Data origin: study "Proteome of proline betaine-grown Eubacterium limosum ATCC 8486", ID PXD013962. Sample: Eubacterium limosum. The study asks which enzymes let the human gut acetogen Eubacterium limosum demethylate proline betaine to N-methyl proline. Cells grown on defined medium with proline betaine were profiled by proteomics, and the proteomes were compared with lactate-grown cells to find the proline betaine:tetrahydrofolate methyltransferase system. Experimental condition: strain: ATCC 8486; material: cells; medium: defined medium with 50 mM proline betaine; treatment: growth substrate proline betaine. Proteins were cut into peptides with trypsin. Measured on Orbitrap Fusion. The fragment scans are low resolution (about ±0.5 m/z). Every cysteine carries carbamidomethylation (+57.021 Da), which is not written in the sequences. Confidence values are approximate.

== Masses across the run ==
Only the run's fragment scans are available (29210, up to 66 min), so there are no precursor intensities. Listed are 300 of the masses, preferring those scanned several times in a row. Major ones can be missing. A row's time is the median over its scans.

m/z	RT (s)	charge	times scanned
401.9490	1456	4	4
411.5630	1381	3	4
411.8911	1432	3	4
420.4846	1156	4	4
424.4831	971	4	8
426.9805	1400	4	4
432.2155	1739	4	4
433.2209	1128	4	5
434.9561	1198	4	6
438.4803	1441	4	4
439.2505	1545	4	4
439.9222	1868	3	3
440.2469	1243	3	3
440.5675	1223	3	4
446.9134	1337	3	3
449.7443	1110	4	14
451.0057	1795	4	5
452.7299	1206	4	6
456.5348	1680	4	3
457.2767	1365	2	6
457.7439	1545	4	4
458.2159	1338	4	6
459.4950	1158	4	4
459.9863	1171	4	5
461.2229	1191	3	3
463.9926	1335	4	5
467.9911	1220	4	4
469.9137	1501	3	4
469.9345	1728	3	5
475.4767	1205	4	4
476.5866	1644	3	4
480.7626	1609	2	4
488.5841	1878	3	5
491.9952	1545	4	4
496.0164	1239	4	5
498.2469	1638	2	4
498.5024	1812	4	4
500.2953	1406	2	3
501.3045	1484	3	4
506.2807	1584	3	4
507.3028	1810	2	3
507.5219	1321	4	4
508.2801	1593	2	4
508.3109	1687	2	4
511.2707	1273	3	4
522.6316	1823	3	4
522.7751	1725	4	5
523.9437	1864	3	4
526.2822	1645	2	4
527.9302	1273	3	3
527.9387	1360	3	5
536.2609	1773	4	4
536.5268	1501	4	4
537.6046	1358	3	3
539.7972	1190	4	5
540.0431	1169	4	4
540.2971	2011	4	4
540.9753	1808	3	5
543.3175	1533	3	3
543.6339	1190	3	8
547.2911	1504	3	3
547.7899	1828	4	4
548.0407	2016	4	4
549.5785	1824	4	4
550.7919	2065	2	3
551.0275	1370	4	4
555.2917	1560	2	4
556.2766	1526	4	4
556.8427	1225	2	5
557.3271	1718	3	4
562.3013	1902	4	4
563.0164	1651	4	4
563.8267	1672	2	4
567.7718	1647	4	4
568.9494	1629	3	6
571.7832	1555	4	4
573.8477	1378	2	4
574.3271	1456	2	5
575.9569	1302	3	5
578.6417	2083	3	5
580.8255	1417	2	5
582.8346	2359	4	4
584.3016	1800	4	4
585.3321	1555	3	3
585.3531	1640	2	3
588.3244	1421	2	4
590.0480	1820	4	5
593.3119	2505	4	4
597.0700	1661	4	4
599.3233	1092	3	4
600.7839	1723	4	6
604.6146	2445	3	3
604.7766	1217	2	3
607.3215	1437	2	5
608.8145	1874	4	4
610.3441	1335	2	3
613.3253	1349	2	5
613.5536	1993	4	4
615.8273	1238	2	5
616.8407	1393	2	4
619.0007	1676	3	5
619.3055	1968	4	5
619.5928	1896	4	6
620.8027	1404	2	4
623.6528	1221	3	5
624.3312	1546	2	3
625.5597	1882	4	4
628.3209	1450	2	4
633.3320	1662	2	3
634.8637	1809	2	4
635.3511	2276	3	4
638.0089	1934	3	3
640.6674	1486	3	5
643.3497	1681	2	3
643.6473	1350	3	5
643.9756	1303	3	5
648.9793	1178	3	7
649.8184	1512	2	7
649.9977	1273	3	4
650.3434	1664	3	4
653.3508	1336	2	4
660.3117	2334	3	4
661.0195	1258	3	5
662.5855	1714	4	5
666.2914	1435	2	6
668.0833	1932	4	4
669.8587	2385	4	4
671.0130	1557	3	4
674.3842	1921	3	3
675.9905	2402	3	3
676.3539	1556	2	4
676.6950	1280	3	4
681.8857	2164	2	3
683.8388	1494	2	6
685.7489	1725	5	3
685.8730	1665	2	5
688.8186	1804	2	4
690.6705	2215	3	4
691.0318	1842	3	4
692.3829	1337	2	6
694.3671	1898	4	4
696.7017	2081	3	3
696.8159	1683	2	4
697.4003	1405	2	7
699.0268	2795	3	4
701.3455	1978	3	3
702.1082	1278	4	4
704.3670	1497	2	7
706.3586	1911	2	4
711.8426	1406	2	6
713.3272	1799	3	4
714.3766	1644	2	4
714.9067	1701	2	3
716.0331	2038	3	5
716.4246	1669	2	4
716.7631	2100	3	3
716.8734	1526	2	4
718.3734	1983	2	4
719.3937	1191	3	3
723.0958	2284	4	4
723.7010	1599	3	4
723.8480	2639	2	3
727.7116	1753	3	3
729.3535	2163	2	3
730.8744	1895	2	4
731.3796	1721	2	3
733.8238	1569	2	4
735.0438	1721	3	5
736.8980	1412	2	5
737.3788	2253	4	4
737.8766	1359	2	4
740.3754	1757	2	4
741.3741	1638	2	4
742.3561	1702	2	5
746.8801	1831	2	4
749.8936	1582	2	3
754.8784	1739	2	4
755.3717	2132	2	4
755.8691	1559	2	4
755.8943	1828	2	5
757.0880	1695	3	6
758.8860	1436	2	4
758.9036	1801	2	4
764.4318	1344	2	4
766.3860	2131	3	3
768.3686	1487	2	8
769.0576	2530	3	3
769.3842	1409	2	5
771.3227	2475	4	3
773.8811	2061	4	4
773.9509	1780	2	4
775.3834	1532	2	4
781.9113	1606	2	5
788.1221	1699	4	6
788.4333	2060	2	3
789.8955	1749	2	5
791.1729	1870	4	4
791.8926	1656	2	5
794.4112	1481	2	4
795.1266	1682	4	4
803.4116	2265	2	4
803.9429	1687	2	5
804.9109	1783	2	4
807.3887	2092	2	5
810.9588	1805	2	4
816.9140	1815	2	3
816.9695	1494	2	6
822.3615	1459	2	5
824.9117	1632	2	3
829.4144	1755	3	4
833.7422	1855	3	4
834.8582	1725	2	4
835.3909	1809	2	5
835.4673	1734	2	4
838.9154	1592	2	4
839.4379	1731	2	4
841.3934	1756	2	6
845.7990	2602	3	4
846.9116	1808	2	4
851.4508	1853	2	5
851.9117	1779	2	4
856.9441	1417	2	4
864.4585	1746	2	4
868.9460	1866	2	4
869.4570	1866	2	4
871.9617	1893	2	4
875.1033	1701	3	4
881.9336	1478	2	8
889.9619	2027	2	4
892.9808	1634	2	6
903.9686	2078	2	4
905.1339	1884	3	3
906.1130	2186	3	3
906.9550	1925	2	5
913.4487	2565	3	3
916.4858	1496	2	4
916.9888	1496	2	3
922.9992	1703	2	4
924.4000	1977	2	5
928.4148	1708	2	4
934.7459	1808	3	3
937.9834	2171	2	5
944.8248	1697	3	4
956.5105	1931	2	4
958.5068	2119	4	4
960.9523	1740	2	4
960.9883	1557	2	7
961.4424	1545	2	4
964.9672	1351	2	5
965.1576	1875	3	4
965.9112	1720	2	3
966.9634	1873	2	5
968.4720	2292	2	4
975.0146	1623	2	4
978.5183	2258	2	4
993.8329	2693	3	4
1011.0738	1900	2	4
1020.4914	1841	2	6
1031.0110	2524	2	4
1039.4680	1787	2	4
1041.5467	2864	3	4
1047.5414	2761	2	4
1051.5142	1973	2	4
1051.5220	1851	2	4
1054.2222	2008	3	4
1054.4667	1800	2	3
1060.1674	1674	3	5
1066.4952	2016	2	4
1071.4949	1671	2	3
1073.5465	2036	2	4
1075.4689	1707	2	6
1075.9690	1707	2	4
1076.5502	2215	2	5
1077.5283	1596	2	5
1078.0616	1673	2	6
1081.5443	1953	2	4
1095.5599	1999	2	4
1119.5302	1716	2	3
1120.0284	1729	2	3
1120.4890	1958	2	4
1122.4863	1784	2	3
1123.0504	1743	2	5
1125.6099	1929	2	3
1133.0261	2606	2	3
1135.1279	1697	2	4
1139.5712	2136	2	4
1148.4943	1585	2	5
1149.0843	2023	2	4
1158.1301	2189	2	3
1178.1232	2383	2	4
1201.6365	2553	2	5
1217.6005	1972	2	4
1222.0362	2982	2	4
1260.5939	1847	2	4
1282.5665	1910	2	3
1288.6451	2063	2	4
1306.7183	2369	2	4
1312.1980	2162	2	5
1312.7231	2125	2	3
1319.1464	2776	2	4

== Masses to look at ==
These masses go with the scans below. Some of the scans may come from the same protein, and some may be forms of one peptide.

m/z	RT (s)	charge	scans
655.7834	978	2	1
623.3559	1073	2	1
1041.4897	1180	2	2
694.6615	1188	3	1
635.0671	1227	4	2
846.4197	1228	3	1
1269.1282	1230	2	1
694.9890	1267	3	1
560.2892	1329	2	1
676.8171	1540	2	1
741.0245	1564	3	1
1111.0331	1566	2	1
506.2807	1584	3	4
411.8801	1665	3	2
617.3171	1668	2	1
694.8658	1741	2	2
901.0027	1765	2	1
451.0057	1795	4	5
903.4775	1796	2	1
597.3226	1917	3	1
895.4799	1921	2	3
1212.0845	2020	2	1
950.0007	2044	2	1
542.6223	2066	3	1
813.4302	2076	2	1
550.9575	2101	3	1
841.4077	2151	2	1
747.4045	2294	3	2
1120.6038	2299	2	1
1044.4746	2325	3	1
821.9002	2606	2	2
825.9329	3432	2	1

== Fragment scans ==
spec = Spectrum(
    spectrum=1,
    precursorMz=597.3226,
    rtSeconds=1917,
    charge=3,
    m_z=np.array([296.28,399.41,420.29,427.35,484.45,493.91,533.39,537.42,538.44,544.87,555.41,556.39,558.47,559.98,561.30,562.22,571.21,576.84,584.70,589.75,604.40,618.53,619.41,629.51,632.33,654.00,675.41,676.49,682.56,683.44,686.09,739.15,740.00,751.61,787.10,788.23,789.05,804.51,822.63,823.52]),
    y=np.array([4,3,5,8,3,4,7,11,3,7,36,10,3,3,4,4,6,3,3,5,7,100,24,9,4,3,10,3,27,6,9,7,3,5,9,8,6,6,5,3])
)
Possible identities:
#1 ITVIGAGPGGYEAAIMAAK - confident
Ions assigned:
- y(4)+, 420.29
- y(5)+, 533.39
- y(6)+, 604.40
- y(7)+, 675.41
- y(8)+, 804.51
- y(13)++, 618.53
- y(14)++, 654.00
- y(15)++, 682.56
- b(4)+, 427.35
- b(6)+, 555.41
- b(11)++, 493.91
- b(12)++, 558.47
- b(14)++, 629.51
- b(15)++, 686.09
- b(17)++, 787.10
- b(18)++, 822.63
- b(3)-H2O+, 296.28
- b(6)-H2O+, 537.42
- b(6)-H2O+ iso1, 538.44
- b(6)+ iso1, 556.39
- y(7)+ iso1, 676.49

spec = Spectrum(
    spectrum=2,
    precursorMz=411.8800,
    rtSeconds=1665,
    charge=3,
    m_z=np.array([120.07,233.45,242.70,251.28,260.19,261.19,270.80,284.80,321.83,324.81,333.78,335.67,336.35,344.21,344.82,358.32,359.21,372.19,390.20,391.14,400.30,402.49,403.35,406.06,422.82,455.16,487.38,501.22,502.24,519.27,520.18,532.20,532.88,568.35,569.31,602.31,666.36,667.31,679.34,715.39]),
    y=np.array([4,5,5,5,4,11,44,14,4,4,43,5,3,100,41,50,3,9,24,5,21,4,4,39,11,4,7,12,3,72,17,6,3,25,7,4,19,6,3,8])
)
Possible identities:
#1 GIHFLFEENK - confident
Ions assigned:
- y(2)+, 261.19
- y(3)+, 390.20
- y(4)+, 519.27
- y(4)++, 260.19
- y(5)+, 666.36
- y(5)++, 333.78
- y(8)++, 532.20
- b(5)+, 568.35
- b(5)++, 284.80
- b(6)+, 715.39
- b(6)++, 358.32
- b(7)++, 422.82
- b(8)++, 487.38
- y(3)-H2O+, 372.19
- y(4)-H2O+, 501.22
- p-H2O+++, 406.06
- Imm-F, 120.07
- y(3)+ iso1, 391.14
- y(4)+ iso1, 520.18
- b(5)+ iso1, 569.31
- y(5)+ iso1, 667.31

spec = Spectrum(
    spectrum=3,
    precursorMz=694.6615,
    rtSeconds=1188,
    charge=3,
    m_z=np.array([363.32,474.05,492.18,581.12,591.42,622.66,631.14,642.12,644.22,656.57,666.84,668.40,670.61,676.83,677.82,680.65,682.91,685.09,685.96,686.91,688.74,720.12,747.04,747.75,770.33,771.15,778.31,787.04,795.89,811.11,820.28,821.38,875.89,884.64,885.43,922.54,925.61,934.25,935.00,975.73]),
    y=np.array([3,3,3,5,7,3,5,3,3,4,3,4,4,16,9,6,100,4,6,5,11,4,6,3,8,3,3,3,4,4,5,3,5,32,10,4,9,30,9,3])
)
Possible identities:
#1 NTVEVTKEDGSTETVETDK - confident
Ions assigned:
- y(3)+, 363.32
- y(4)+, 492.18
- y(8)+, 922.54
- y(14)++, 770.33
- y(16)++, 884.64
- y(17)++, 934.25
- b(6)+, 644.22
- b(15)++, 795.89
- p-H2O+++, 688.74

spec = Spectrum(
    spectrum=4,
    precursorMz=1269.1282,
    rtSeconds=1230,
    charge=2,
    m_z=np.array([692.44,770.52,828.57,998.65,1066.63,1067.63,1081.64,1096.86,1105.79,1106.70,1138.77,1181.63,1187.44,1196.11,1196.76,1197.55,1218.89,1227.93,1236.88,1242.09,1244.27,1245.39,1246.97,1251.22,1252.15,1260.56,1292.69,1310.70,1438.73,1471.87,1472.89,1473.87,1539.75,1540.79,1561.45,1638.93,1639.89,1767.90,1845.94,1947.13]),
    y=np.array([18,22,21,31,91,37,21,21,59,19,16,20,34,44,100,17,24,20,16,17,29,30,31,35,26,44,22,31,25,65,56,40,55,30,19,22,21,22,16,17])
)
Possible identities:
#1 IVDKNTVEVTKEDGSTETVETDK - confident
Ions assigned:
- y(6)+, 692.44
- y(10)+, 1066.63
- y(11)+, 1181.63
- y(12)+, 1310.70
- y(13)+, 1438.73
- y(14)+, 1539.75
- y(15)+, 1638.93
- y(16)+, 1767.90
- y(20)++, 1105.79
- b(7)+, 770.52
- b(9)+, 998.65
- b(11)+, 1227.93
- b(13)+, 1471.87
- b(17)+, 1845.94
- b(18)+, 1947.13
- b(21)++, 1138.77
- b(22)++, 1196.11
- y(12)-H2O+, 1292.69
- y(20)-H2O++, 1096.86
- b(10)-H2O+, 1081.64
- p-H2O++, 1260.56
- y(10)+ iso1, 1067.63
- b(13)+ iso1, 1472.89
- y(14)+ iso1, 1540.79
- y(15)+ iso1, 1639.89

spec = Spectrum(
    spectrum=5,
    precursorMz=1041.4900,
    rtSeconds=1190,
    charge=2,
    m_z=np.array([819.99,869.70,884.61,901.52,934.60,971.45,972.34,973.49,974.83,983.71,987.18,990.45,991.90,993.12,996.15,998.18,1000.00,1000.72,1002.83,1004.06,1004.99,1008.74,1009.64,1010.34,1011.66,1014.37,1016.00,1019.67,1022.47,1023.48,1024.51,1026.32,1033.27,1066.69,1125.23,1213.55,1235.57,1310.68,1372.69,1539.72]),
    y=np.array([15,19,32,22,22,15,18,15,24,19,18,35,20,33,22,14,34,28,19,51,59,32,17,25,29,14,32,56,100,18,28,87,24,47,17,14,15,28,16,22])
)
Against scan 4, this peptide measures about 455.28 Da lighter. Recurring here: scan 4's y(10)+, y(12)+ and y(14)+.
Possible identities:
#1 NTVEVTKEDGSTETVETDK - probable
Ions assigned:
- y(10)+, 1066.69
- y(12)+, 1310.68
- y(14)+, 1539.72
- y(15)++, 819.99
- b(8)+, 901.52
- b(13)-H2O+, 1372.69
- y(16)++ or b(8)-NH3+, 884.61

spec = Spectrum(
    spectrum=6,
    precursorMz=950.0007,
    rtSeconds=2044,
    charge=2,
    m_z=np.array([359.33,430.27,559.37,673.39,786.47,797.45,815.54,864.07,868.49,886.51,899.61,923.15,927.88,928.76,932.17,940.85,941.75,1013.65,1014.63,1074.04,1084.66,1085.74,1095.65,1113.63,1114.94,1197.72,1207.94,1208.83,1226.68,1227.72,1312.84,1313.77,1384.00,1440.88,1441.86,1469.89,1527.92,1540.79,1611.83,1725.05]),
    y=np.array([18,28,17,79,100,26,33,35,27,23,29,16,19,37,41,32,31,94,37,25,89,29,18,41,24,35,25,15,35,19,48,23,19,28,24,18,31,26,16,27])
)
Possible identities:
#1 ATAGASGADLANIINEAALR - confident
Ions assigned:
- y(3)+, 359.33
- y(4)+, 430.27
- y(5)+, 559.37
- y(6)+, 673.39
- y(7)+, 786.47
- y(8)+, 899.61
- y(9)+, 1013.65
- y(10)+, 1084.66
- y(11)+, 1197.72
- y(12)+, 1312.84
- y(13)+, 1384.00
- y(14)+, 1440.88
- y(15)+, 1527.92
- y(18)++, 864.07
- b(10)+, 815.54
- b(11)+, 886.51
- b(13)+, 1113.63
- b(14)+, 1226.68
- b(16)+, 1469.89
- b(17)+, 1540.79
- b(18)+, 1611.83
- b(19)+, 1725.05
- b(10)-H2O+, 797.45
- b(11)-H2O+, 868.49
- b(13)-H2O+, 1095.65
- p-H2O++, 940.85
- y(9)+ iso1, 1014.63
- y(10)+ iso1, 1085.74
- b(14)+ iso1, 1227.72
- y(12)+ iso1, 1313.77
- y(14)+ iso1, 1441.86

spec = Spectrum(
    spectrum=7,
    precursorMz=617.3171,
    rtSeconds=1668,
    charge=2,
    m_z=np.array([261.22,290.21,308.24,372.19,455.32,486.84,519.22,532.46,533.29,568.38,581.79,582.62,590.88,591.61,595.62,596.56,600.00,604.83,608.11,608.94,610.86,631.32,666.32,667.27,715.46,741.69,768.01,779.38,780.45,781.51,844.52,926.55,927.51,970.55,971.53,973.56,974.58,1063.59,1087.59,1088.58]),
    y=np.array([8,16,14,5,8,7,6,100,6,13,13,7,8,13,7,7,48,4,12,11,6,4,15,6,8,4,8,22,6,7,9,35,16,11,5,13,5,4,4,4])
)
The same neutral mass as scan 2, at another charge and at about the same time. The peaks in common include scan 2's b(5)+, b(6)+, y(2)+, y(4)+, y(5)+ and y(8)++.
Possible identities:
#1 GIHFLFEENK - confident
Ions assigned:
- y(2)+, 261.22
- y(4)+, 519.22
- y(5)+, 666.32
- y(6)+, 779.38
- y(7)+, 926.55
- y(8)+, 1063.59
- y(8)++, 532.46
- b(3)+, 308.24
- b(4)+, 455.32
- b(5)+, 568.38
- b(6)+, 715.46
- b(7)+, 844.52
- b(8)+, 973.56
- b(9)+, 1087.59
- y(3)-H2O+, 372.19
- b(3)-H2O+, 290.21
- y(5)+ iso1, 667.27
- y(6)+ iso1, 780.45
- y(7)+ iso1, 927.51
- b(8)+ iso1, 974.58

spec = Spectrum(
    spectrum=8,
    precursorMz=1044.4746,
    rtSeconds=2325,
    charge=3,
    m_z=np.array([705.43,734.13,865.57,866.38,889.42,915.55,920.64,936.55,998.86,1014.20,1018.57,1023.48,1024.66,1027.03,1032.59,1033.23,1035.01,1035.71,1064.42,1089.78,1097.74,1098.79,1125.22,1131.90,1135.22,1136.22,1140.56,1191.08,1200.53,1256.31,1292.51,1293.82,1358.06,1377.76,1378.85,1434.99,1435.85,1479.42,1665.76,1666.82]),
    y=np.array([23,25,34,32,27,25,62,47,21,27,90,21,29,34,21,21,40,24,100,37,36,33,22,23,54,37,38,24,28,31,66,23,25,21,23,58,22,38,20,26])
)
Possible identities:
#1 DFGMVALETVDNPYLGGDTSLACSAETAAR - probable
Ions assigned:
- y(7)+, 705.43
- y(8)+, 865.57
- y(9)+, 936.55
- y(15)++, 734.13
- y(18)++, 920.64
- y(20)++, 1035.01
- y(22)++, 1135.22
- y(24)++, 1256.31
- b(12)+, 1292.51
- b(15)+, 1665.76
- b(19)++, 998.86
- b(26)++, 1358.06
- b(29)++, 1479.42
- y(10)-NH3+, 1032.59
- b(20)-H2O++, 1033.23
- b(21)-H2O++, 1089.78
- b(22)-H2O++, 1125.22
- y(28)++ or b(28)-H2O++, 1434.99
- b(15)+ iso1, 1666.82

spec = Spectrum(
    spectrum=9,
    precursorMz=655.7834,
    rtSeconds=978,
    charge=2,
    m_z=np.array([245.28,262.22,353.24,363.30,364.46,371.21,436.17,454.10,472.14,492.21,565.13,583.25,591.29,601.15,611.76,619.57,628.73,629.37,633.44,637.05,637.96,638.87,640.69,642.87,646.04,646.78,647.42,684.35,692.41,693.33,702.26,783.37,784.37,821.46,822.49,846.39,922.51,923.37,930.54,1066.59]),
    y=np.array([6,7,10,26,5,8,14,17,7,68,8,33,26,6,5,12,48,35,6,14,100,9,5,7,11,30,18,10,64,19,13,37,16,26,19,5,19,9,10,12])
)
Against scan 3, this peptide measures about 771.41 Da lighter. Shared peaks include scan 3's y(3)+, y(4)+ and y(8)+.
Possible identities:
#1 EDGSTETVETDK - confident
Ions assigned:
- y(2)+, 262.22
- y(3)+, 363.30
- y(4)+, 492.21
- y(6)+, 692.41
- y(7)+, 821.46
- y(8)+, 922.51
- y(10)+, 1066.59
- b(4)-H2O+, 371.21
- b(5)-H2O+, 472.14
- b(6)-H2O+, 601.15
- b(7)-H2O+, 702.26
- y(5)+ or y(11)++, 591.29
- p-H2O++, 646.78
- y(3)+ iso1, 364.46
- y(6)+ iso1, 693.33
- y(8)+ iso1, 923.37

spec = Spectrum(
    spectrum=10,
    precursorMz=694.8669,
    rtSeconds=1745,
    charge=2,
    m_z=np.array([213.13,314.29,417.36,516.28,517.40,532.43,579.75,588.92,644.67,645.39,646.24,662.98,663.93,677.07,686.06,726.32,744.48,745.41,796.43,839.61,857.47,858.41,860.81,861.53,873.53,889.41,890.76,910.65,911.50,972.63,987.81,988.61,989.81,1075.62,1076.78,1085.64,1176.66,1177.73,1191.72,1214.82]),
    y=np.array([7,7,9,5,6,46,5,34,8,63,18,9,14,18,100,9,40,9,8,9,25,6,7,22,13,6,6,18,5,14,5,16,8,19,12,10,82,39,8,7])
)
Possible identities:
#1 VITSDEVLDLER - confident
Ions assigned:
- y(3)+, 417.36
- y(4)+, 532.43
- y(6)+, 744.48
- y(7)+, 873.53
- y(8)+, 988.61
- y(9)+, 1075.62
- y(10)+, 1176.66
- y(10)++, 588.92
- b(2)+, 213.13
- b(3)+, 314.29
- b(5)+, 516.28
- b(8)+, 857.47
- b(9)+, 972.63
- b(10)+, 1085.64
- b(11)+, 1214.82
- b(8)-H2O+, 839.61
- y(5)+ or b(6)+, 645.39
- p-H2O++, 686.06
- y(6)+ iso1, 745.41
- b(8)+ iso1, 858.41
- y(9)+ iso1, 1076.78
- y(10)+ iso1, 1177.73

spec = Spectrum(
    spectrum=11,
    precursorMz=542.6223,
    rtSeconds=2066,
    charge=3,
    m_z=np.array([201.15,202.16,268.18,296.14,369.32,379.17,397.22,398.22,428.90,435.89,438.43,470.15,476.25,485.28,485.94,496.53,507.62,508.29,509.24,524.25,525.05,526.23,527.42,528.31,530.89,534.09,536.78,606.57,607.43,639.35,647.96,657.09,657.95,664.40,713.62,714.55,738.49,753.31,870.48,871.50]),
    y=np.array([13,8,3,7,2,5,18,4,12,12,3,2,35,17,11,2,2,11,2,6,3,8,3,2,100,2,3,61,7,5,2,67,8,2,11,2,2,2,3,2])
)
Possible identities:
#1 EALTEIVDFLHNPK - probable
Ions assigned:
- y(7)+, 870.48
- y(7)++, 435.89
- y(8)++, 485.28
- y(10)++, 606.57
- y(11)++, 657.09
- y(11)+++, 438.43
- y(12)++, 713.62
- y(12)+++, 476.25
- b(2)+, 201.15
- b(3)-H2O+, 296.14
- b(4)-H2O+, 397.22
- b(5)-H2O+, 526.23
- b(6)-H2O+, 639.35
- p-H2O+++, 536.78
- b(4)-H2O+ iso1, 398.22
- b(5)-H2O+ iso1, 527.42

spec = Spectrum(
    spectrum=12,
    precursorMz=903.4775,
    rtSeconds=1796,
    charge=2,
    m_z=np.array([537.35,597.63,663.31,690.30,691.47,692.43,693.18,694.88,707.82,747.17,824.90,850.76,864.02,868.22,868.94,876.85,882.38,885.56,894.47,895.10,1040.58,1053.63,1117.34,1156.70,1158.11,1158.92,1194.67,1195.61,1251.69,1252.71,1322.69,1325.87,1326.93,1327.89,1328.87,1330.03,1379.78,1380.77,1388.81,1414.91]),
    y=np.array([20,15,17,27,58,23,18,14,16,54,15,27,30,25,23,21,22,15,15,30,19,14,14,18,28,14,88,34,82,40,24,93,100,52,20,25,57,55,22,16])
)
Possible identities:
#1 ITVIGAGPGGYEAAIM[Oxidation]AAK - probable
Ions assigned:
- y(7)+, 691.47
- y(10)+, 1040.58
- y(12)+, 1194.67
- y(13)+, 1251.69
- y(14)+, 1322.69
- y(15)+, 1379.78
- y(16)++, 747.17
- b(6)-H2O+, 537.35
- p-H2O++, 894.47
- y(7)+ iso1, 692.43
- y(12)+ iso1, 1195.61
- y(13)+ iso1, 1252.71
- y(15)+ iso1, 1380.77

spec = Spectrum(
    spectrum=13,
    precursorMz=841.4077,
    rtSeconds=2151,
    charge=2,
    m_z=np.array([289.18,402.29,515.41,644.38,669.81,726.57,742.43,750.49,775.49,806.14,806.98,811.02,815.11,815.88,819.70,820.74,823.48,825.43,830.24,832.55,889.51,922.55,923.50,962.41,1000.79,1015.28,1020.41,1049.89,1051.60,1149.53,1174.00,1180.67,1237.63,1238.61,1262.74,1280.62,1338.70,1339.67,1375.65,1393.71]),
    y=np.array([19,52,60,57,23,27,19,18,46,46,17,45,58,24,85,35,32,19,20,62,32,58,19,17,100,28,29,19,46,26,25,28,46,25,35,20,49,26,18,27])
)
Possible identities:
#1 ETITGEEFMEILNR - confident
Ions assigned:
- y(2)+, 289.18
- y(3)+, 402.29
- y(4)+, 515.41
- y(5)+, 644.38
- y(6)+, 775.49
- y(7)+, 922.55
- y(8)+, 1051.60
- y(9)+, 1180.67
- y(10)+, 1237.63
- y(11)+, 1338.70
- y(11)++, 669.81
- y(12)++, 726.57
- b(11)+, 1280.62
- b(12)+, 1393.71
- b(7)-H2O+, 742.43
- b(8)-H2O+, 889.51
- b(9)-H2O+, 1020.41
- b(10)-H2O+, 1149.53
- b(12)-H2O+, 1375.65
- p-H2O++, 832.55
- y(7)+ iso1, 923.50
- y(10)+ iso1, 1238.61
- y(11)+ iso1, 1339.67

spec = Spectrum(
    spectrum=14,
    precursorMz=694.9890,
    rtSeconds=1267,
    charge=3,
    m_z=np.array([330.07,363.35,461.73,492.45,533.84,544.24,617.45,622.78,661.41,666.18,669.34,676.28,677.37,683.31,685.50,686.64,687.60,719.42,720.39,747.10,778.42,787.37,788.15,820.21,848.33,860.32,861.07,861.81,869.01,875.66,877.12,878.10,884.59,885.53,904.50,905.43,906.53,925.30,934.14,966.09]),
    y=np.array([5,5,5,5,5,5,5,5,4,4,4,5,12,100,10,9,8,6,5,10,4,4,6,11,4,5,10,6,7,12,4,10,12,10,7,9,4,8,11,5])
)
Compared with scan 3, the neutral mass is about 0.98 Da heavier. The peaks in common include that scan's y(3)+, y(16)++ and y(17)++.
Possible identities:
#1 N[Deamidated]TVEVTKEDGSTETVETDK - probable
Ions assigned:
- y(3)+, 363.35
- y(8)++, 461.73
- y(10)++, 533.84
- y(15)++, 820.21
- y(16)++, 884.59
- y(17)++, 934.14
- b(5)+, 544.24
- b(14)++, 747.10
- b(16)++, 861.07
- y(8)-H2O+, 904.50
- y(8)-NH3+, 905.43
- y(16)-H2O++, 875.66
- y(8)-NH3+ iso1, 906.53

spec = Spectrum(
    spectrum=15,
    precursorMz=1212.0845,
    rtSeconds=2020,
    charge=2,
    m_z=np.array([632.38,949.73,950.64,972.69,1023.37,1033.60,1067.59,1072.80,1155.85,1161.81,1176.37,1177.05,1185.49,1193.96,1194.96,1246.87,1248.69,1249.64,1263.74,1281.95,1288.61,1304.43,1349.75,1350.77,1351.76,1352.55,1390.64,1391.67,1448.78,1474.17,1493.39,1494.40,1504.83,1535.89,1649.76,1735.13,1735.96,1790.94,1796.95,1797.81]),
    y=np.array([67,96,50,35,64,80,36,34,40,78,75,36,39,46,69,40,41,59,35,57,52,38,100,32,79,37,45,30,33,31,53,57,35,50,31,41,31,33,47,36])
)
Possible identities:
#1 AAEEIIFNSVTSGASNDIEQATR - probable
Ions assigned:
- y(9)+, 1033.60
- y(11)+, 1161.81
- y(12)+, 1248.69
- y(13)+, 1349.75
- y(14)+, 1448.78
- y(15)+, 1535.89
- y(16)+, 1649.76
- y(17)+, 1796.95
- b(14)+, 1390.64
- y(13)+ iso1, 1350.77
- b(14)+ iso1, 1391.67
- y(17)+ iso1, 1797.81

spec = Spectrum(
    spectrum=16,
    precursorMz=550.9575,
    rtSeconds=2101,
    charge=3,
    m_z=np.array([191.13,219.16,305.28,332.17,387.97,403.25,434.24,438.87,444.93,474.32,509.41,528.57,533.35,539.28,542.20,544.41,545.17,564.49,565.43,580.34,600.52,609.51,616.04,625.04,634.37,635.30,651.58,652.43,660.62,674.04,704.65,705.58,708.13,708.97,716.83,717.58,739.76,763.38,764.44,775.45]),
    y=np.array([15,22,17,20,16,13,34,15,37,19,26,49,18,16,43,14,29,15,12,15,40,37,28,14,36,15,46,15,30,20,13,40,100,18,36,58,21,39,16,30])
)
Possible identities:
#1 AFLAASDVLETVESAK - confident
Ions assigned:
- y(3)+, 305.28
- y(4)+, 434.24
- y(5)+, 533.35
- y(6)+, 634.37
- y(7)+, 763.38
- y(8)++, 438.87
- y(12)++, 625.04
- y(13)++, 660.62
- y(14)++, 716.83
- b(2)+, 219.16
- b(3)+, 332.17
- b(4)+, 403.25
- b(5)+, 474.32
- b(8)+, 775.45
- b(9)++, 444.93
- b(10)++, 509.41
- b(12)++, 609.51
- b(13)++, 674.04
- b(14)++, 717.58
- y(11)-H2O++, 580.34
- y(12)-H2O++, 616.04
- b(12)-H2O++, 600.52
- a(2)+, 191.13
- p-H2O+++, 545.17
- y(6)+ iso1, 635.30
- y(7)+ iso1, 764.44

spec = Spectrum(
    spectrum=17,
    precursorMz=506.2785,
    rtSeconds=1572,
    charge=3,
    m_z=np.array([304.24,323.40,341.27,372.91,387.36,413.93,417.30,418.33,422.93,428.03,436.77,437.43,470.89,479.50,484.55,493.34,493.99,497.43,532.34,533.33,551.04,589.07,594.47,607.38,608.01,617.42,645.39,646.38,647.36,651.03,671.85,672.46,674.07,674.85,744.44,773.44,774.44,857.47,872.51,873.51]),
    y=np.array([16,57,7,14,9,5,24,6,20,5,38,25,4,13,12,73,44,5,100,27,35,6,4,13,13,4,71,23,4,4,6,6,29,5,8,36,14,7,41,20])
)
Relative to scan 10, the neutral mass is about 128.09 Da heavier. The peaks in common include that scan's y(3)+, y(4)+, y(6)+ and y(10)++. Moved by the same mass: scan 10's b(2)+ to 341.27 (b(3)+ here).
Possible identities:
#1 KVITSDEVLDLER - confident
Ions assigned:
- y(2)+, 304.24
- y(3)+, 417.30
- y(4)+, 532.34
- y(5)+, 645.39
- y(6)+, 744.44
- y(6)++, 372.91
- y(7)++, 437.43
- y(10)++, 589.07
- b(3)+, 341.27
- b(7)+, 773.44
- b(7)++, 387.36
- b(8)+, 872.51
- b(8)++, 436.77
- b(9)++, 493.34
- b(10)++, 551.04
- b(11)++, 607.38
- b(12)++, 671.85
- b(9)-H2O++, 484.55
- y(3)+ iso1, 418.33
- y(4)+ iso1, 533.33
- y(5)+ iso1, 646.38
- b(7)+ iso1, 774.44

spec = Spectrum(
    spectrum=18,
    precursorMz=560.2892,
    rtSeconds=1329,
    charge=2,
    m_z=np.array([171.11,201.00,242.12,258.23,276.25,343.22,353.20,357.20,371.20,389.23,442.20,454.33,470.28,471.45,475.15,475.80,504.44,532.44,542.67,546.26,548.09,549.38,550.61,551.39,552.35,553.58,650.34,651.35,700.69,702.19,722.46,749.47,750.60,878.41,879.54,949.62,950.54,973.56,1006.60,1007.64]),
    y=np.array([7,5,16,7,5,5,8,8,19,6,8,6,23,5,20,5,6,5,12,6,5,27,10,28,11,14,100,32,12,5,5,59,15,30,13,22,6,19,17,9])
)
Possible identities:
#1 LGAEVTCIEK - confident
Ions assigned:
- y(2)+, 276.25
- y(3)+, 389.23
- y(4)+, 549.38
- y(5)+, 650.34
- y(6)+, 749.47
- y(7)+, 878.41
- y(8)+, 949.62
- y(8)++, 475.15
- y(9)+, 1006.60
- b(2)+, 171.11
- b(3)+, 242.12
- b(4)+, 371.20
- b(5)+, 470.28
- b(9)+, 973.56
- y(2)-H2O+, 258.23
- y(4)-NH3+, 532.44
- b(4)-H2O+, 353.20
- a(4)+, 343.22
- a(5)+, 442.20
- p-H2O++, 551.39
- b(5)+ iso1, 471.45
- y(5)+ iso1, 651.35
- y(6)+ iso1, 750.60
- y(7)+ iso1, 879.54
- y(8)+ iso1, 950.54
- y(9)+ iso1, 1007.64

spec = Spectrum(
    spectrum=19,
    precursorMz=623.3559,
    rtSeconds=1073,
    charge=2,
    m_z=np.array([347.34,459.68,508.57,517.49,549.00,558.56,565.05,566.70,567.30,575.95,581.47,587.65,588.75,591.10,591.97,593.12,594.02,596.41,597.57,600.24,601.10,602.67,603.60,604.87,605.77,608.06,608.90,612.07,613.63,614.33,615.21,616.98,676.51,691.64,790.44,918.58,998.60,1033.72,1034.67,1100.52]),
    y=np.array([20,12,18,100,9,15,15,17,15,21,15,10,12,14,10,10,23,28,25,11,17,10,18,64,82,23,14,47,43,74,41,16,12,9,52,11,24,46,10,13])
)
Possible identities:
#1 IVDKNTVEVTK - confident
Ions assigned:
- y(3)+, 347.34
- y(6)+, 676.51
- y(7)+, 790.44
- y(8)+, 918.58
- y(9)+, 1033.72
- y(9)++, 517.49
- b(9)+, 998.60
- p-H2O++, 614.33
- y(9)+ iso1, 1034.67

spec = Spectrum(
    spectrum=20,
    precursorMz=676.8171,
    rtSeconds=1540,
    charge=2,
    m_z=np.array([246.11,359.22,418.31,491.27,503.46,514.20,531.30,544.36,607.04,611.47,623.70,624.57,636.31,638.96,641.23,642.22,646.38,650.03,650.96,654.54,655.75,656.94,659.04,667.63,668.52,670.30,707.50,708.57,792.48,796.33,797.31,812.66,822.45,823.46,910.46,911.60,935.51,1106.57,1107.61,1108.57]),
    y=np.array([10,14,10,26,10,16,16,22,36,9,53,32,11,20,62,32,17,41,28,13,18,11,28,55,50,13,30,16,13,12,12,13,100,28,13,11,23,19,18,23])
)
Possible identities:
#1 MDGNIDYNAIAR - confident
Ions assigned:
- y(2)+, 246.11
- y(3)+, 359.22
- y(5)+, 544.36
- y(6)+, 707.50
- y(7)+, 822.45
- y(8)+, 935.51
- y(10)+, 1106.57
- y(11)++, 611.47
- b(4)+, 418.31
- b(5)+, 531.30
- b(6)+, 646.38
- b(5)-NH3+, 514.20
- p-H2O++, 667.63
- y(6)+ iso1, 708.57
- y(7)+ iso1, 823.46

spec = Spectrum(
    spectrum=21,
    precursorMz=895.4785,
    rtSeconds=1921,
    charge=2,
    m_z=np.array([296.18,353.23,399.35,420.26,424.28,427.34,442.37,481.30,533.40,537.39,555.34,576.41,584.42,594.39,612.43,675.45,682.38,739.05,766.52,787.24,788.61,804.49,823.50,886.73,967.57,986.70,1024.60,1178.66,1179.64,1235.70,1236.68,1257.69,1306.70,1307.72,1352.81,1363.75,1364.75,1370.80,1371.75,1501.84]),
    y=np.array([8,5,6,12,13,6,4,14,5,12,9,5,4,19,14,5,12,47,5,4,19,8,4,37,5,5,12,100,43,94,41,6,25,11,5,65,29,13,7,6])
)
Same neutral mass as scan 1, at another charge and at about the same time. The peaks in common include scan 1's b(4)+, b(6)+, y(4)+, y(5)+, y(7)+, y(8)+ and y(15)++.
Possible identities:
#1 ITVIGAGPGGYEAAIMAAK - confident
Ions assigned:
- y(4)+, 420.26
- y(5)+, 533.40
- y(7)+, 675.45
- y(8)+, 804.49
- y(9)+, 967.57
- y(10)+, 1024.60
- y(12)+, 1178.66
- y(13)+, 1235.70
- y(14)+, 1306.70
- y(15)+, 1363.75
- y(15)++, 682.38
- y(16)++, 739.05
- y(17)++, 788.61
- b(4)+, 427.34
- b(6)+, 555.34
- b(7)+, 612.43
- b(9)+, 766.52
- b(10)+, 823.50
- b(11)+, 986.70
- b(14)+, 1257.69
- b(15)+, 1370.80
- b(16)+, 1501.84
- b(3)-H2O+, 296.18
- b(6)-H2O+, 537.39
- b(7)-H2O+, 594.39
- b(15)-H2O+, 1352.81
- a(4)+, 399.35
- a(7)+, 584.42
- p-H2O++, 886.73
- y(12)+ iso1, 1179.64
- y(13)+ iso1, 1236.68
- y(14)+ iso1, 1307.72
- y(15)+ iso1, 1364.75
- b(15)+ iso1, 1371.75

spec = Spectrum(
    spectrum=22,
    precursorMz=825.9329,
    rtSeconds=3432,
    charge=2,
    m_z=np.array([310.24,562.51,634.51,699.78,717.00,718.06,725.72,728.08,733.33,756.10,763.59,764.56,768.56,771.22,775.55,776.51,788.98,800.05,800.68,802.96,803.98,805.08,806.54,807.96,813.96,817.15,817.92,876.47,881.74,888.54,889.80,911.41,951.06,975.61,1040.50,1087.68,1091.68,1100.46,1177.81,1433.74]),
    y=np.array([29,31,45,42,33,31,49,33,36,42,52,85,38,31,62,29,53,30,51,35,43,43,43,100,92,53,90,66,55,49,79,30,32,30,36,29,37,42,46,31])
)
The same neutral mass as scan 16, in a different charge state, but 22 min later. Recurring here: scan 16's b(8)+, y(6)+, y(7)+ and y(14)++.
Possible identities:
#1 AFLAASDVLETVESAK - probable
Ions assigned:
- y(6)+, 634.51
- y(7)+, 763.59
- y(8)+, 876.47
- y(9)+, 975.61
- y(11)+, 1177.81
- y(14)++, 717.00
- b(8)+, 775.55
- b(9)+, 888.54
- b(14)+, 1433.74
- p-H2O++, 817.15
- b(8)+ iso1, 776.51

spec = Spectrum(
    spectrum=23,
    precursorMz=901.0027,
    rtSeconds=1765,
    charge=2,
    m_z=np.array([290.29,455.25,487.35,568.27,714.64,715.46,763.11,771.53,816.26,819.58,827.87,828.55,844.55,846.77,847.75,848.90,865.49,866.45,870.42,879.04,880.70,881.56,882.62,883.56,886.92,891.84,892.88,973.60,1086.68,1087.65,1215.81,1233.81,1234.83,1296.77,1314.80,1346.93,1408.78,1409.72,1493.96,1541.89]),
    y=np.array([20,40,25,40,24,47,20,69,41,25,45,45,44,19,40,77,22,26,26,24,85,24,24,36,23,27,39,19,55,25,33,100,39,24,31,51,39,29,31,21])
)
Compared with scan 7, the neutral mass is about 567.37 Da heavier. The peaks in common include scan 7's b(4)+, b(6)+, b(7)+, b(8)+ and b(9)+. Shifted by that mass: that scan's y(2)+ to 828.55 (y(7)+ here), y(4)+ to 1086.68 (y(9)+ here), y(5)+ to 1233.81 (y(10)+ here), y(6)+ to 1346.93 (y(11)+ here), y(7)+ to 1493.96 (y(12)+ here).
Possible identities:
#1 GIHFLFEENKVNLIK - confident
Ions assigned:
- y(4)+, 487.35
- y(6)+, 714.64
- y(7)+, 828.55
- y(9)+, 1086.68
- y(10)+, 1233.81
- y(11)+, 1346.93
- y(12)+, 1493.96
- y(13)++, 816.26
- b(4)+, 455.25
- b(6)+, 715.46
- b(7)+, 844.55
- b(8)+, 973.60
- b(9)+, 1087.65
- b(10)+, 1215.81
- b(11)+, 1314.80
- b(13)+, 1541.89
- b(13)++, 771.53
- b(3)-H2O+, 290.29
- b(11)-H2O+, 1296.77
- y(10)+ iso1, 1234.83

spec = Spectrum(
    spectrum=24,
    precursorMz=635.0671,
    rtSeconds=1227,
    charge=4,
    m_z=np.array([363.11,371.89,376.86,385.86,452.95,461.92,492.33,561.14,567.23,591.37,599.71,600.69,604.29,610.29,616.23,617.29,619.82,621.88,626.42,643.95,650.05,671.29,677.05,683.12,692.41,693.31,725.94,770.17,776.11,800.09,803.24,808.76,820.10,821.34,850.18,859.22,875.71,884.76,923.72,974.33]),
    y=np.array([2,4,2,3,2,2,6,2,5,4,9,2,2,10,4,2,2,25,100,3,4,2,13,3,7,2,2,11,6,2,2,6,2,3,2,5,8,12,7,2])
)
Against scan 9, the neutral mass is about 1226.69 Da heavier. Recurring here: scan 9's y(4)+, y(6)+ and y(7)+.
Possible identities:
#1 IVDKNTVEVTKEDGSTETVETDK - confident
Ions assigned:
- y(4)+, 492.33
- y(6)+, 692.41
- y(7)+, 821.34
- y(8)++, 461.92
- y(16)++, 884.76
- b(6)+, 671.29
- b(7)++, 385.86
- b(16)++, 859.22
- b(17)++, 923.72
- y(16)-H2O++, 875.71
- b(19)-H2O+++ or b(19)-NH3+++, 677.05
- y(6)+ iso1, 693.31

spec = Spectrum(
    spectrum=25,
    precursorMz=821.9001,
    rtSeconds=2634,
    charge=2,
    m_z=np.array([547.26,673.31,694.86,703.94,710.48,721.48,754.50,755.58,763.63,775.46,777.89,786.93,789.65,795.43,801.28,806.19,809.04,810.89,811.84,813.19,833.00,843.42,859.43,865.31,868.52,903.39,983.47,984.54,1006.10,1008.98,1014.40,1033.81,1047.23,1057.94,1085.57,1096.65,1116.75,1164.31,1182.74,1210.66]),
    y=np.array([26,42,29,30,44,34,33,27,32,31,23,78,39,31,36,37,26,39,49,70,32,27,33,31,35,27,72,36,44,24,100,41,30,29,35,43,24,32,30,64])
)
Possible identities:
#1 DFGINIDGTVSVDYK - probable
Ions assigned:
- y(6)+, 710.48
- y(8)+, 868.52
- y(9)+, 983.47
- y(10)+, 1096.65
- y(11)+, 1210.66
- b(5)+, 547.26
- b(7)+, 775.46
- p-H2O++, 813.19
- y(9)+ iso1, 984.54

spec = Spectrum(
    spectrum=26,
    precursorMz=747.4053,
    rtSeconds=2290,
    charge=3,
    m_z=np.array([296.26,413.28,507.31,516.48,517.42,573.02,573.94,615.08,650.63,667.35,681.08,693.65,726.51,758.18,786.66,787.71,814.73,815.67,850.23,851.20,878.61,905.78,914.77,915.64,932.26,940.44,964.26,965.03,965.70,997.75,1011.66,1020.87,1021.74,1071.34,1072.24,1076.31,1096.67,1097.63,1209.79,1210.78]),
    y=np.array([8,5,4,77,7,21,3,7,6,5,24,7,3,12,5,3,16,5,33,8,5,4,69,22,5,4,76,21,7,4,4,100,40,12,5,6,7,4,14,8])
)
Possible identities:
#1 VTIVEALEQILPNEDKDVSK - confident
Ions assigned:
- y(9)++, 516.48
- y(10)++, 573.02
- y(12)++, 693.65
- y(13)++, 758.18
- y(14)++, 814.73
- y(15)++, 850.23
- y(16)++, 914.77
- y(17)++, 964.26
- y(18)++, 1020.87
- y(18)+++, 681.08
- y(19)++, 1071.34
- b(4)+, 413.28
- b(7)+, 726.51
- b(10)+, 1096.67
- b(11)+, 1209.79
- y(18)-H2O++, 1011.66
- b(3)-H2O+, 296.26
- b(10)+ iso1, 1097.63
- b(11)+ iso1, 1210.78

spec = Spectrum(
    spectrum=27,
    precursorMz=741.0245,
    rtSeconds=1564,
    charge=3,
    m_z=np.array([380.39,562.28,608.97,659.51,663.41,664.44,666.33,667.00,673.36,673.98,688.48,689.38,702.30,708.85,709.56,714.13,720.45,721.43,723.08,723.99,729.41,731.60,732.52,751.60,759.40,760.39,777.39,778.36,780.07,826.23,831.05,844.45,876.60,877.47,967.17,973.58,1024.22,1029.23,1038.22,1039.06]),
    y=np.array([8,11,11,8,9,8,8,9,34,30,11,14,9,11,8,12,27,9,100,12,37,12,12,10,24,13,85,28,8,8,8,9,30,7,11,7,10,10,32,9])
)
Possible identities:
#1 LGAEVTCIEKDEVGGTCLNR - confident
Ions assigned:
- y(4)+, 562.28
- y(5)+, 663.41
- y(6)+, 720.45
- y(7)+, 777.39
- y(12)++, 689.38
- y(14)++, 826.23
- b(7)+, 731.60
- b(8)+, 844.45
- b(9)+, 973.58
- b(11)++, 608.97
- b(12)++, 673.36
- b(13)++, 723.08
- b(14)++, 751.60
- b(15)++, 780.07
- b(18)++, 967.17
- b(19)++, 1024.22
- y(7)-H2O+, 759.40
- b(13)-H2O++, 714.13
- y(8)+ or y(15)++, 876.60
- y(6)+ iso1, 721.43
- y(7)-H2O+ iso1, 760.39
- y(7)+ iso1, 778.36

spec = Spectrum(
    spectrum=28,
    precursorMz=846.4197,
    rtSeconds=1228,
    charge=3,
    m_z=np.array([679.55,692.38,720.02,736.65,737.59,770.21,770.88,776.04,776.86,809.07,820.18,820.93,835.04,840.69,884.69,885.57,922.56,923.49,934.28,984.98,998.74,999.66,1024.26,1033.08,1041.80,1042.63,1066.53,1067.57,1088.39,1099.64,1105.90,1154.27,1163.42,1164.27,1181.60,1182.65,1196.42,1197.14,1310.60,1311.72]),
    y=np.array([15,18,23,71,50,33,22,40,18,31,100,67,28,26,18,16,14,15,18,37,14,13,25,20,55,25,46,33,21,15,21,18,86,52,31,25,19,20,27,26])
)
Same neutral mass as scan 24, in a different charge state and at about the same time. Recurring here: scan 24's b(17)++, y(6)+ and y(16)++.
Possible identities:
#1 IVDKNTVEVTKEDGSTETVETDK - confident
Ions assigned:
- y(6)+, 692.38
- y(8)+, 922.56
- y(10)+, 1066.53
- y(11)+, 1181.60
- y(12)+, 1310.60
- y(13)++, 720.02
- y(15)++, 820.18
- y(16)++, 884.69
- y(17)++, 934.28
- y(19)++, 1041.80
- y(20)++, 1105.90
- y(21)++, 1163.42
- y(21)+++, 776.04
- b(9)+, 998.74
- b(10)+, 1099.64
- b(13)++, 736.65
- b(17)++, 923.49
- b(20)++, 1088.39
- b(22)++, 1196.42
- y(21)-H2O++, 1154.27
- p-H2O+++, 840.69
- y(10)+ iso1, 1067.57
- y(11)+ iso1, 1182.65
- y(12)+ iso1, 1311.72

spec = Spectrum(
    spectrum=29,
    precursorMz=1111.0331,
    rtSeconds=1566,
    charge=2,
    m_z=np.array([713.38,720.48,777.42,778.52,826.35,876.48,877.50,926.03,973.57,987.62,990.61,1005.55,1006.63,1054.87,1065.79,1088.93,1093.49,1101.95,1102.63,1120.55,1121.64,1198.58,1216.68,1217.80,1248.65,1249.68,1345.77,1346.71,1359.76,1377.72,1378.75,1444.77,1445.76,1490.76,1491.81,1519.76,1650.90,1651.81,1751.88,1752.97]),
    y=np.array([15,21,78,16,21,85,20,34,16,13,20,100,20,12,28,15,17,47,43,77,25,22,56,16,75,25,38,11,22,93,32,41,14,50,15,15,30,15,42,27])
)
The same neutral mass as scan 27, in a different charge state and at about the same time. Recurring here: that scan's b(9)+, y(6)+ and y(7)+.
Possible identities:
#1 LGAEVTCIEKDEVGGTCLNR - confident
Ions assigned:
- y(6)+, 720.48
- y(7)+, 777.42
- y(8)+, 876.48
- y(9)+, 1005.55
- y(10)+, 1120.55
- y(11)+, 1248.65
- y(12)+, 1377.72
- y(13)+, 1490.76
- y(14)+, 1650.90
- y(15)+, 1751.88
- y(16)++, 926.03
- y(17)++, 990.61
- y(19)++, 1054.87
- b(9)+, 973.57
- b(11)+, 1216.68
- b(12)+, 1345.77
- b(13)+, 1444.77
- y(9)-H2O+, 987.62
- y(12)-H2O+, 1359.76
- b(7)-H2O+, 713.38
- b(11)-H2O+, 1198.58
- b(8)-H2O+ or y(14)++, 826.35
- p-H2O++, 1101.95
- y(7)+ iso1, 778.52
- y(8)+ iso1, 877.50
- y(9)+ iso1, 1006.63
- y(10)+ iso1, 1121.64
- b(11)+ iso1, 1217.80
- y(11)+ iso1, 1249.68
- b(12)+ iso1, 1346.71
- y(12)+ iso1, 1378.75
- b(13)+ iso1, 1445.76
- y(13)+ iso1, 1491.81
- y(14)+ iso1, 1651.81
- y(15)+ iso1, 1752.97

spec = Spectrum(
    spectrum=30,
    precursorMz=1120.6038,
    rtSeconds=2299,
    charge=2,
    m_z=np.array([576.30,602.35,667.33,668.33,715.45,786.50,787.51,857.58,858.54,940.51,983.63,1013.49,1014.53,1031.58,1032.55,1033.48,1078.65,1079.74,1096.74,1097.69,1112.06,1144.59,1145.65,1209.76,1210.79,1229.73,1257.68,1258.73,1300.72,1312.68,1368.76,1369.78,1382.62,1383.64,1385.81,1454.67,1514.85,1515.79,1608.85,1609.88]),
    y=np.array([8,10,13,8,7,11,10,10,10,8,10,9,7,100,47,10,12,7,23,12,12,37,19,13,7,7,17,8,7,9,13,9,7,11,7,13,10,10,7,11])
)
Possible identities:
#1 VTIVEALEQILPNEDKDVSK - probable
Ions assigned:
- y(5)+, 576.30
- y(9)+, 1031.58
- y(10)+, 1144.59
- y(11)+, 1257.68
- y(12)+, 1385.81
- y(13)+, 1514.85
- b(9)+, 983.63
- b(10)+, 1096.74
- b(11)+, 1209.76
- y(9)-H2O+, 1013.49
- y(12)-NH3+, 1368.76
- y(14)-H2O+, 1609.88
- b(10)-H2O+, 1078.65
- y(9)+ iso1, 1032.55
- b(10)+ iso1, 1097.69
- y(10)+ iso1, 1145.65
- b(11)+ iso1, 1210.79
- y(11)+ iso1, 1258.73
- y(12)-NH3+ iso1, 1369.78
- y(13)+ iso1, 1515.79

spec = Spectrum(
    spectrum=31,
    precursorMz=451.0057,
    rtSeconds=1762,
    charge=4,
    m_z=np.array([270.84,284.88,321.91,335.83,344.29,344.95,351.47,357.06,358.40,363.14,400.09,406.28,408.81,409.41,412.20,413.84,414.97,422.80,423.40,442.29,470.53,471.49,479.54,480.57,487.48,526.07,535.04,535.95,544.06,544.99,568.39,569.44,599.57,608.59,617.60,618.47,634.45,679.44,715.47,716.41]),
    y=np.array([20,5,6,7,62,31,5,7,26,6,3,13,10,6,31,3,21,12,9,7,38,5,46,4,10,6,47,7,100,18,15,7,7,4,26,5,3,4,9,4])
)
Relative to scan 2, the neutral mass is about 567.38 Da heavier. Recurring here: scan 2's b(5)+, b(6)+, b(6)++ and b(7)++. Shifted by that mass, divided by the ion's charge: that scan's y(4)++ to 544.06 (y(9)++ here), y(5)++ to 617.60 (y(10)++ here).
Possible identities:
#1 GIHFLFEENKVNLIK - confident
Ions assigned:
- y(7)++, 414.97
- y(8)++, 479.54
- y(9)++, 544.06
- y(10)++, 617.60
- y(10)+++, 412.20
- b(5)+, 568.39
- b(6)+, 715.47
- b(6)++, 358.40
- b(7)++, 422.80
- y(4)+ or b(8)++, 487.48
- b(6)+ iso1, 716.41

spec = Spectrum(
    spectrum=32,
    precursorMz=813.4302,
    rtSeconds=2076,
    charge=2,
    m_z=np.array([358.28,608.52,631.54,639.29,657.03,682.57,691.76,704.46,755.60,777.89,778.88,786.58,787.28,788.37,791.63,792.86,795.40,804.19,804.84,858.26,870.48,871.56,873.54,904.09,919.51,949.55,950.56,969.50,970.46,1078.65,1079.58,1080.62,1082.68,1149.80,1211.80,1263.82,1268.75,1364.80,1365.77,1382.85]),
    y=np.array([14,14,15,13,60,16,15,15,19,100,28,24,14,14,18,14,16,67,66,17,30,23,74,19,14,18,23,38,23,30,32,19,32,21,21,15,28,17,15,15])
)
Possible identities:
#1 EALTEIVDFLHNPK - confident
Ions assigned:
- y(3)+, 358.28
- y(5)+, 608.52
- y(6)+, 755.60
- y(7)+, 870.48
- y(8)+, 969.50
- y(9)+, 1082.68
- y(10)+, 1211.80
- y(11)++, 657.03
- b(11)+, 1268.75
- b(12)+, 1382.85
- b(6)-H2O+, 639.29
- b(12)-H2O+, 1364.80
- p-H2O++, 804.19
- y(8)+ iso1, 970.46

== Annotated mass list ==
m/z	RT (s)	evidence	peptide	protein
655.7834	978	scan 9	EDGSTETVETDK	lpdA
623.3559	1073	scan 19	IVDKNTVEVTK	lpdA
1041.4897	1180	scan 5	NTVEVTKEDGSTETVETDK	lpdA
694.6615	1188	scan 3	NTVEVTKEDGSTETVETDK	lpdA
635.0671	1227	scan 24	IVDKNTVEVTKEDGSTETVETDK	lpdA
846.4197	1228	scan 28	IVDKNTVEVTKEDGSTETVETDK	lpdA
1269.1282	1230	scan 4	IVDKNTVEVTKEDGSTETVETDK	lpdA
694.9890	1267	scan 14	N[Deamidated]TVEVTKEDGSTETVETDK	lpdA
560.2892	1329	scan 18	LGAEVTCIEK	lpdA
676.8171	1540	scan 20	MDGNIDYNAIAR	ftsH4
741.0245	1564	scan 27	LGAEVTCIEKDEVGGTCLNR	lpdA
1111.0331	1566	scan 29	LGAEVTCIEKDEVGGTCLNR	lpdA
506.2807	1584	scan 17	KVITSDEVLDLER	lpdA
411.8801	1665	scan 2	GIHFLFEENK	lpdA
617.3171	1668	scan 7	GIHFLFEENK	lpdA
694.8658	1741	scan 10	VITSDEVLDLER	lpdA
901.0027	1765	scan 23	GIHFLFEENKVNLIK	lpdA
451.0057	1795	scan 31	GIHFLFEENKVNLIK	lpdA
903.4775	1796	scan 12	ITVIGAGPGGYEAAIM[Oxidation]AAK	lpdA
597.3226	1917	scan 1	ITVIGAGPGGYEAAIMAAK	lpdA
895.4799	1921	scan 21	ITVIGAGPGGYEAAIMAAK	lpdA
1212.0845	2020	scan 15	AAEEIIFNSVTSGASNDIEQATR	ftsH4
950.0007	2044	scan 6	ATAGASGADLANIINEAALR	ftsH4
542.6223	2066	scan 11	EALTEIVDFLHNPK	ftsH4
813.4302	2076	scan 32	EALTEIVDFLHNPK	ftsH4
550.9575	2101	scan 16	AFLAASDVLETVESAK	lpdA
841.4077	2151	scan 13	ETITGEEFMEILNR	ftsH4
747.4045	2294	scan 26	VTIVEALEQILPNEDKDVSK	lpdA
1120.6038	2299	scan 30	VTIVEALEQILPNEDKDVSK	lpdA
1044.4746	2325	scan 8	DFGMVALETVDNPYLGGDTSLACSAETAAR	ftsH4
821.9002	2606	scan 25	DFGINIDGTVSVDYK	lpdA
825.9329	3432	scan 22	AFLAASDVLETVESAK	lpdA

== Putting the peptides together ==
- Scans 1, 2, 3, 4, 5, 7, 9, 10, 12, 14, 16, 17, 18, 19, 21, 22, 23, 24, 25, 26, 27, 28, 29, 30 and 31: 14 peptides of Dihydrolipoyl dehydrogenase (lpdA, A0AAC9QSL9). These scans cover residues 3-41, 48-78, 94-108, 113-135, 156-168 and 196-215 of its 457 residues.
- Scans 6, 8, 11, 13, 15, 20 and 32: 6 peptides of ATP-dependent zinc metalloprotease FtsH (ftsH4, A0A6N3HJQ0). These scans cover residues 182-195, 360-391, 495-517, 531-560 and 598-611 of its 611 residues.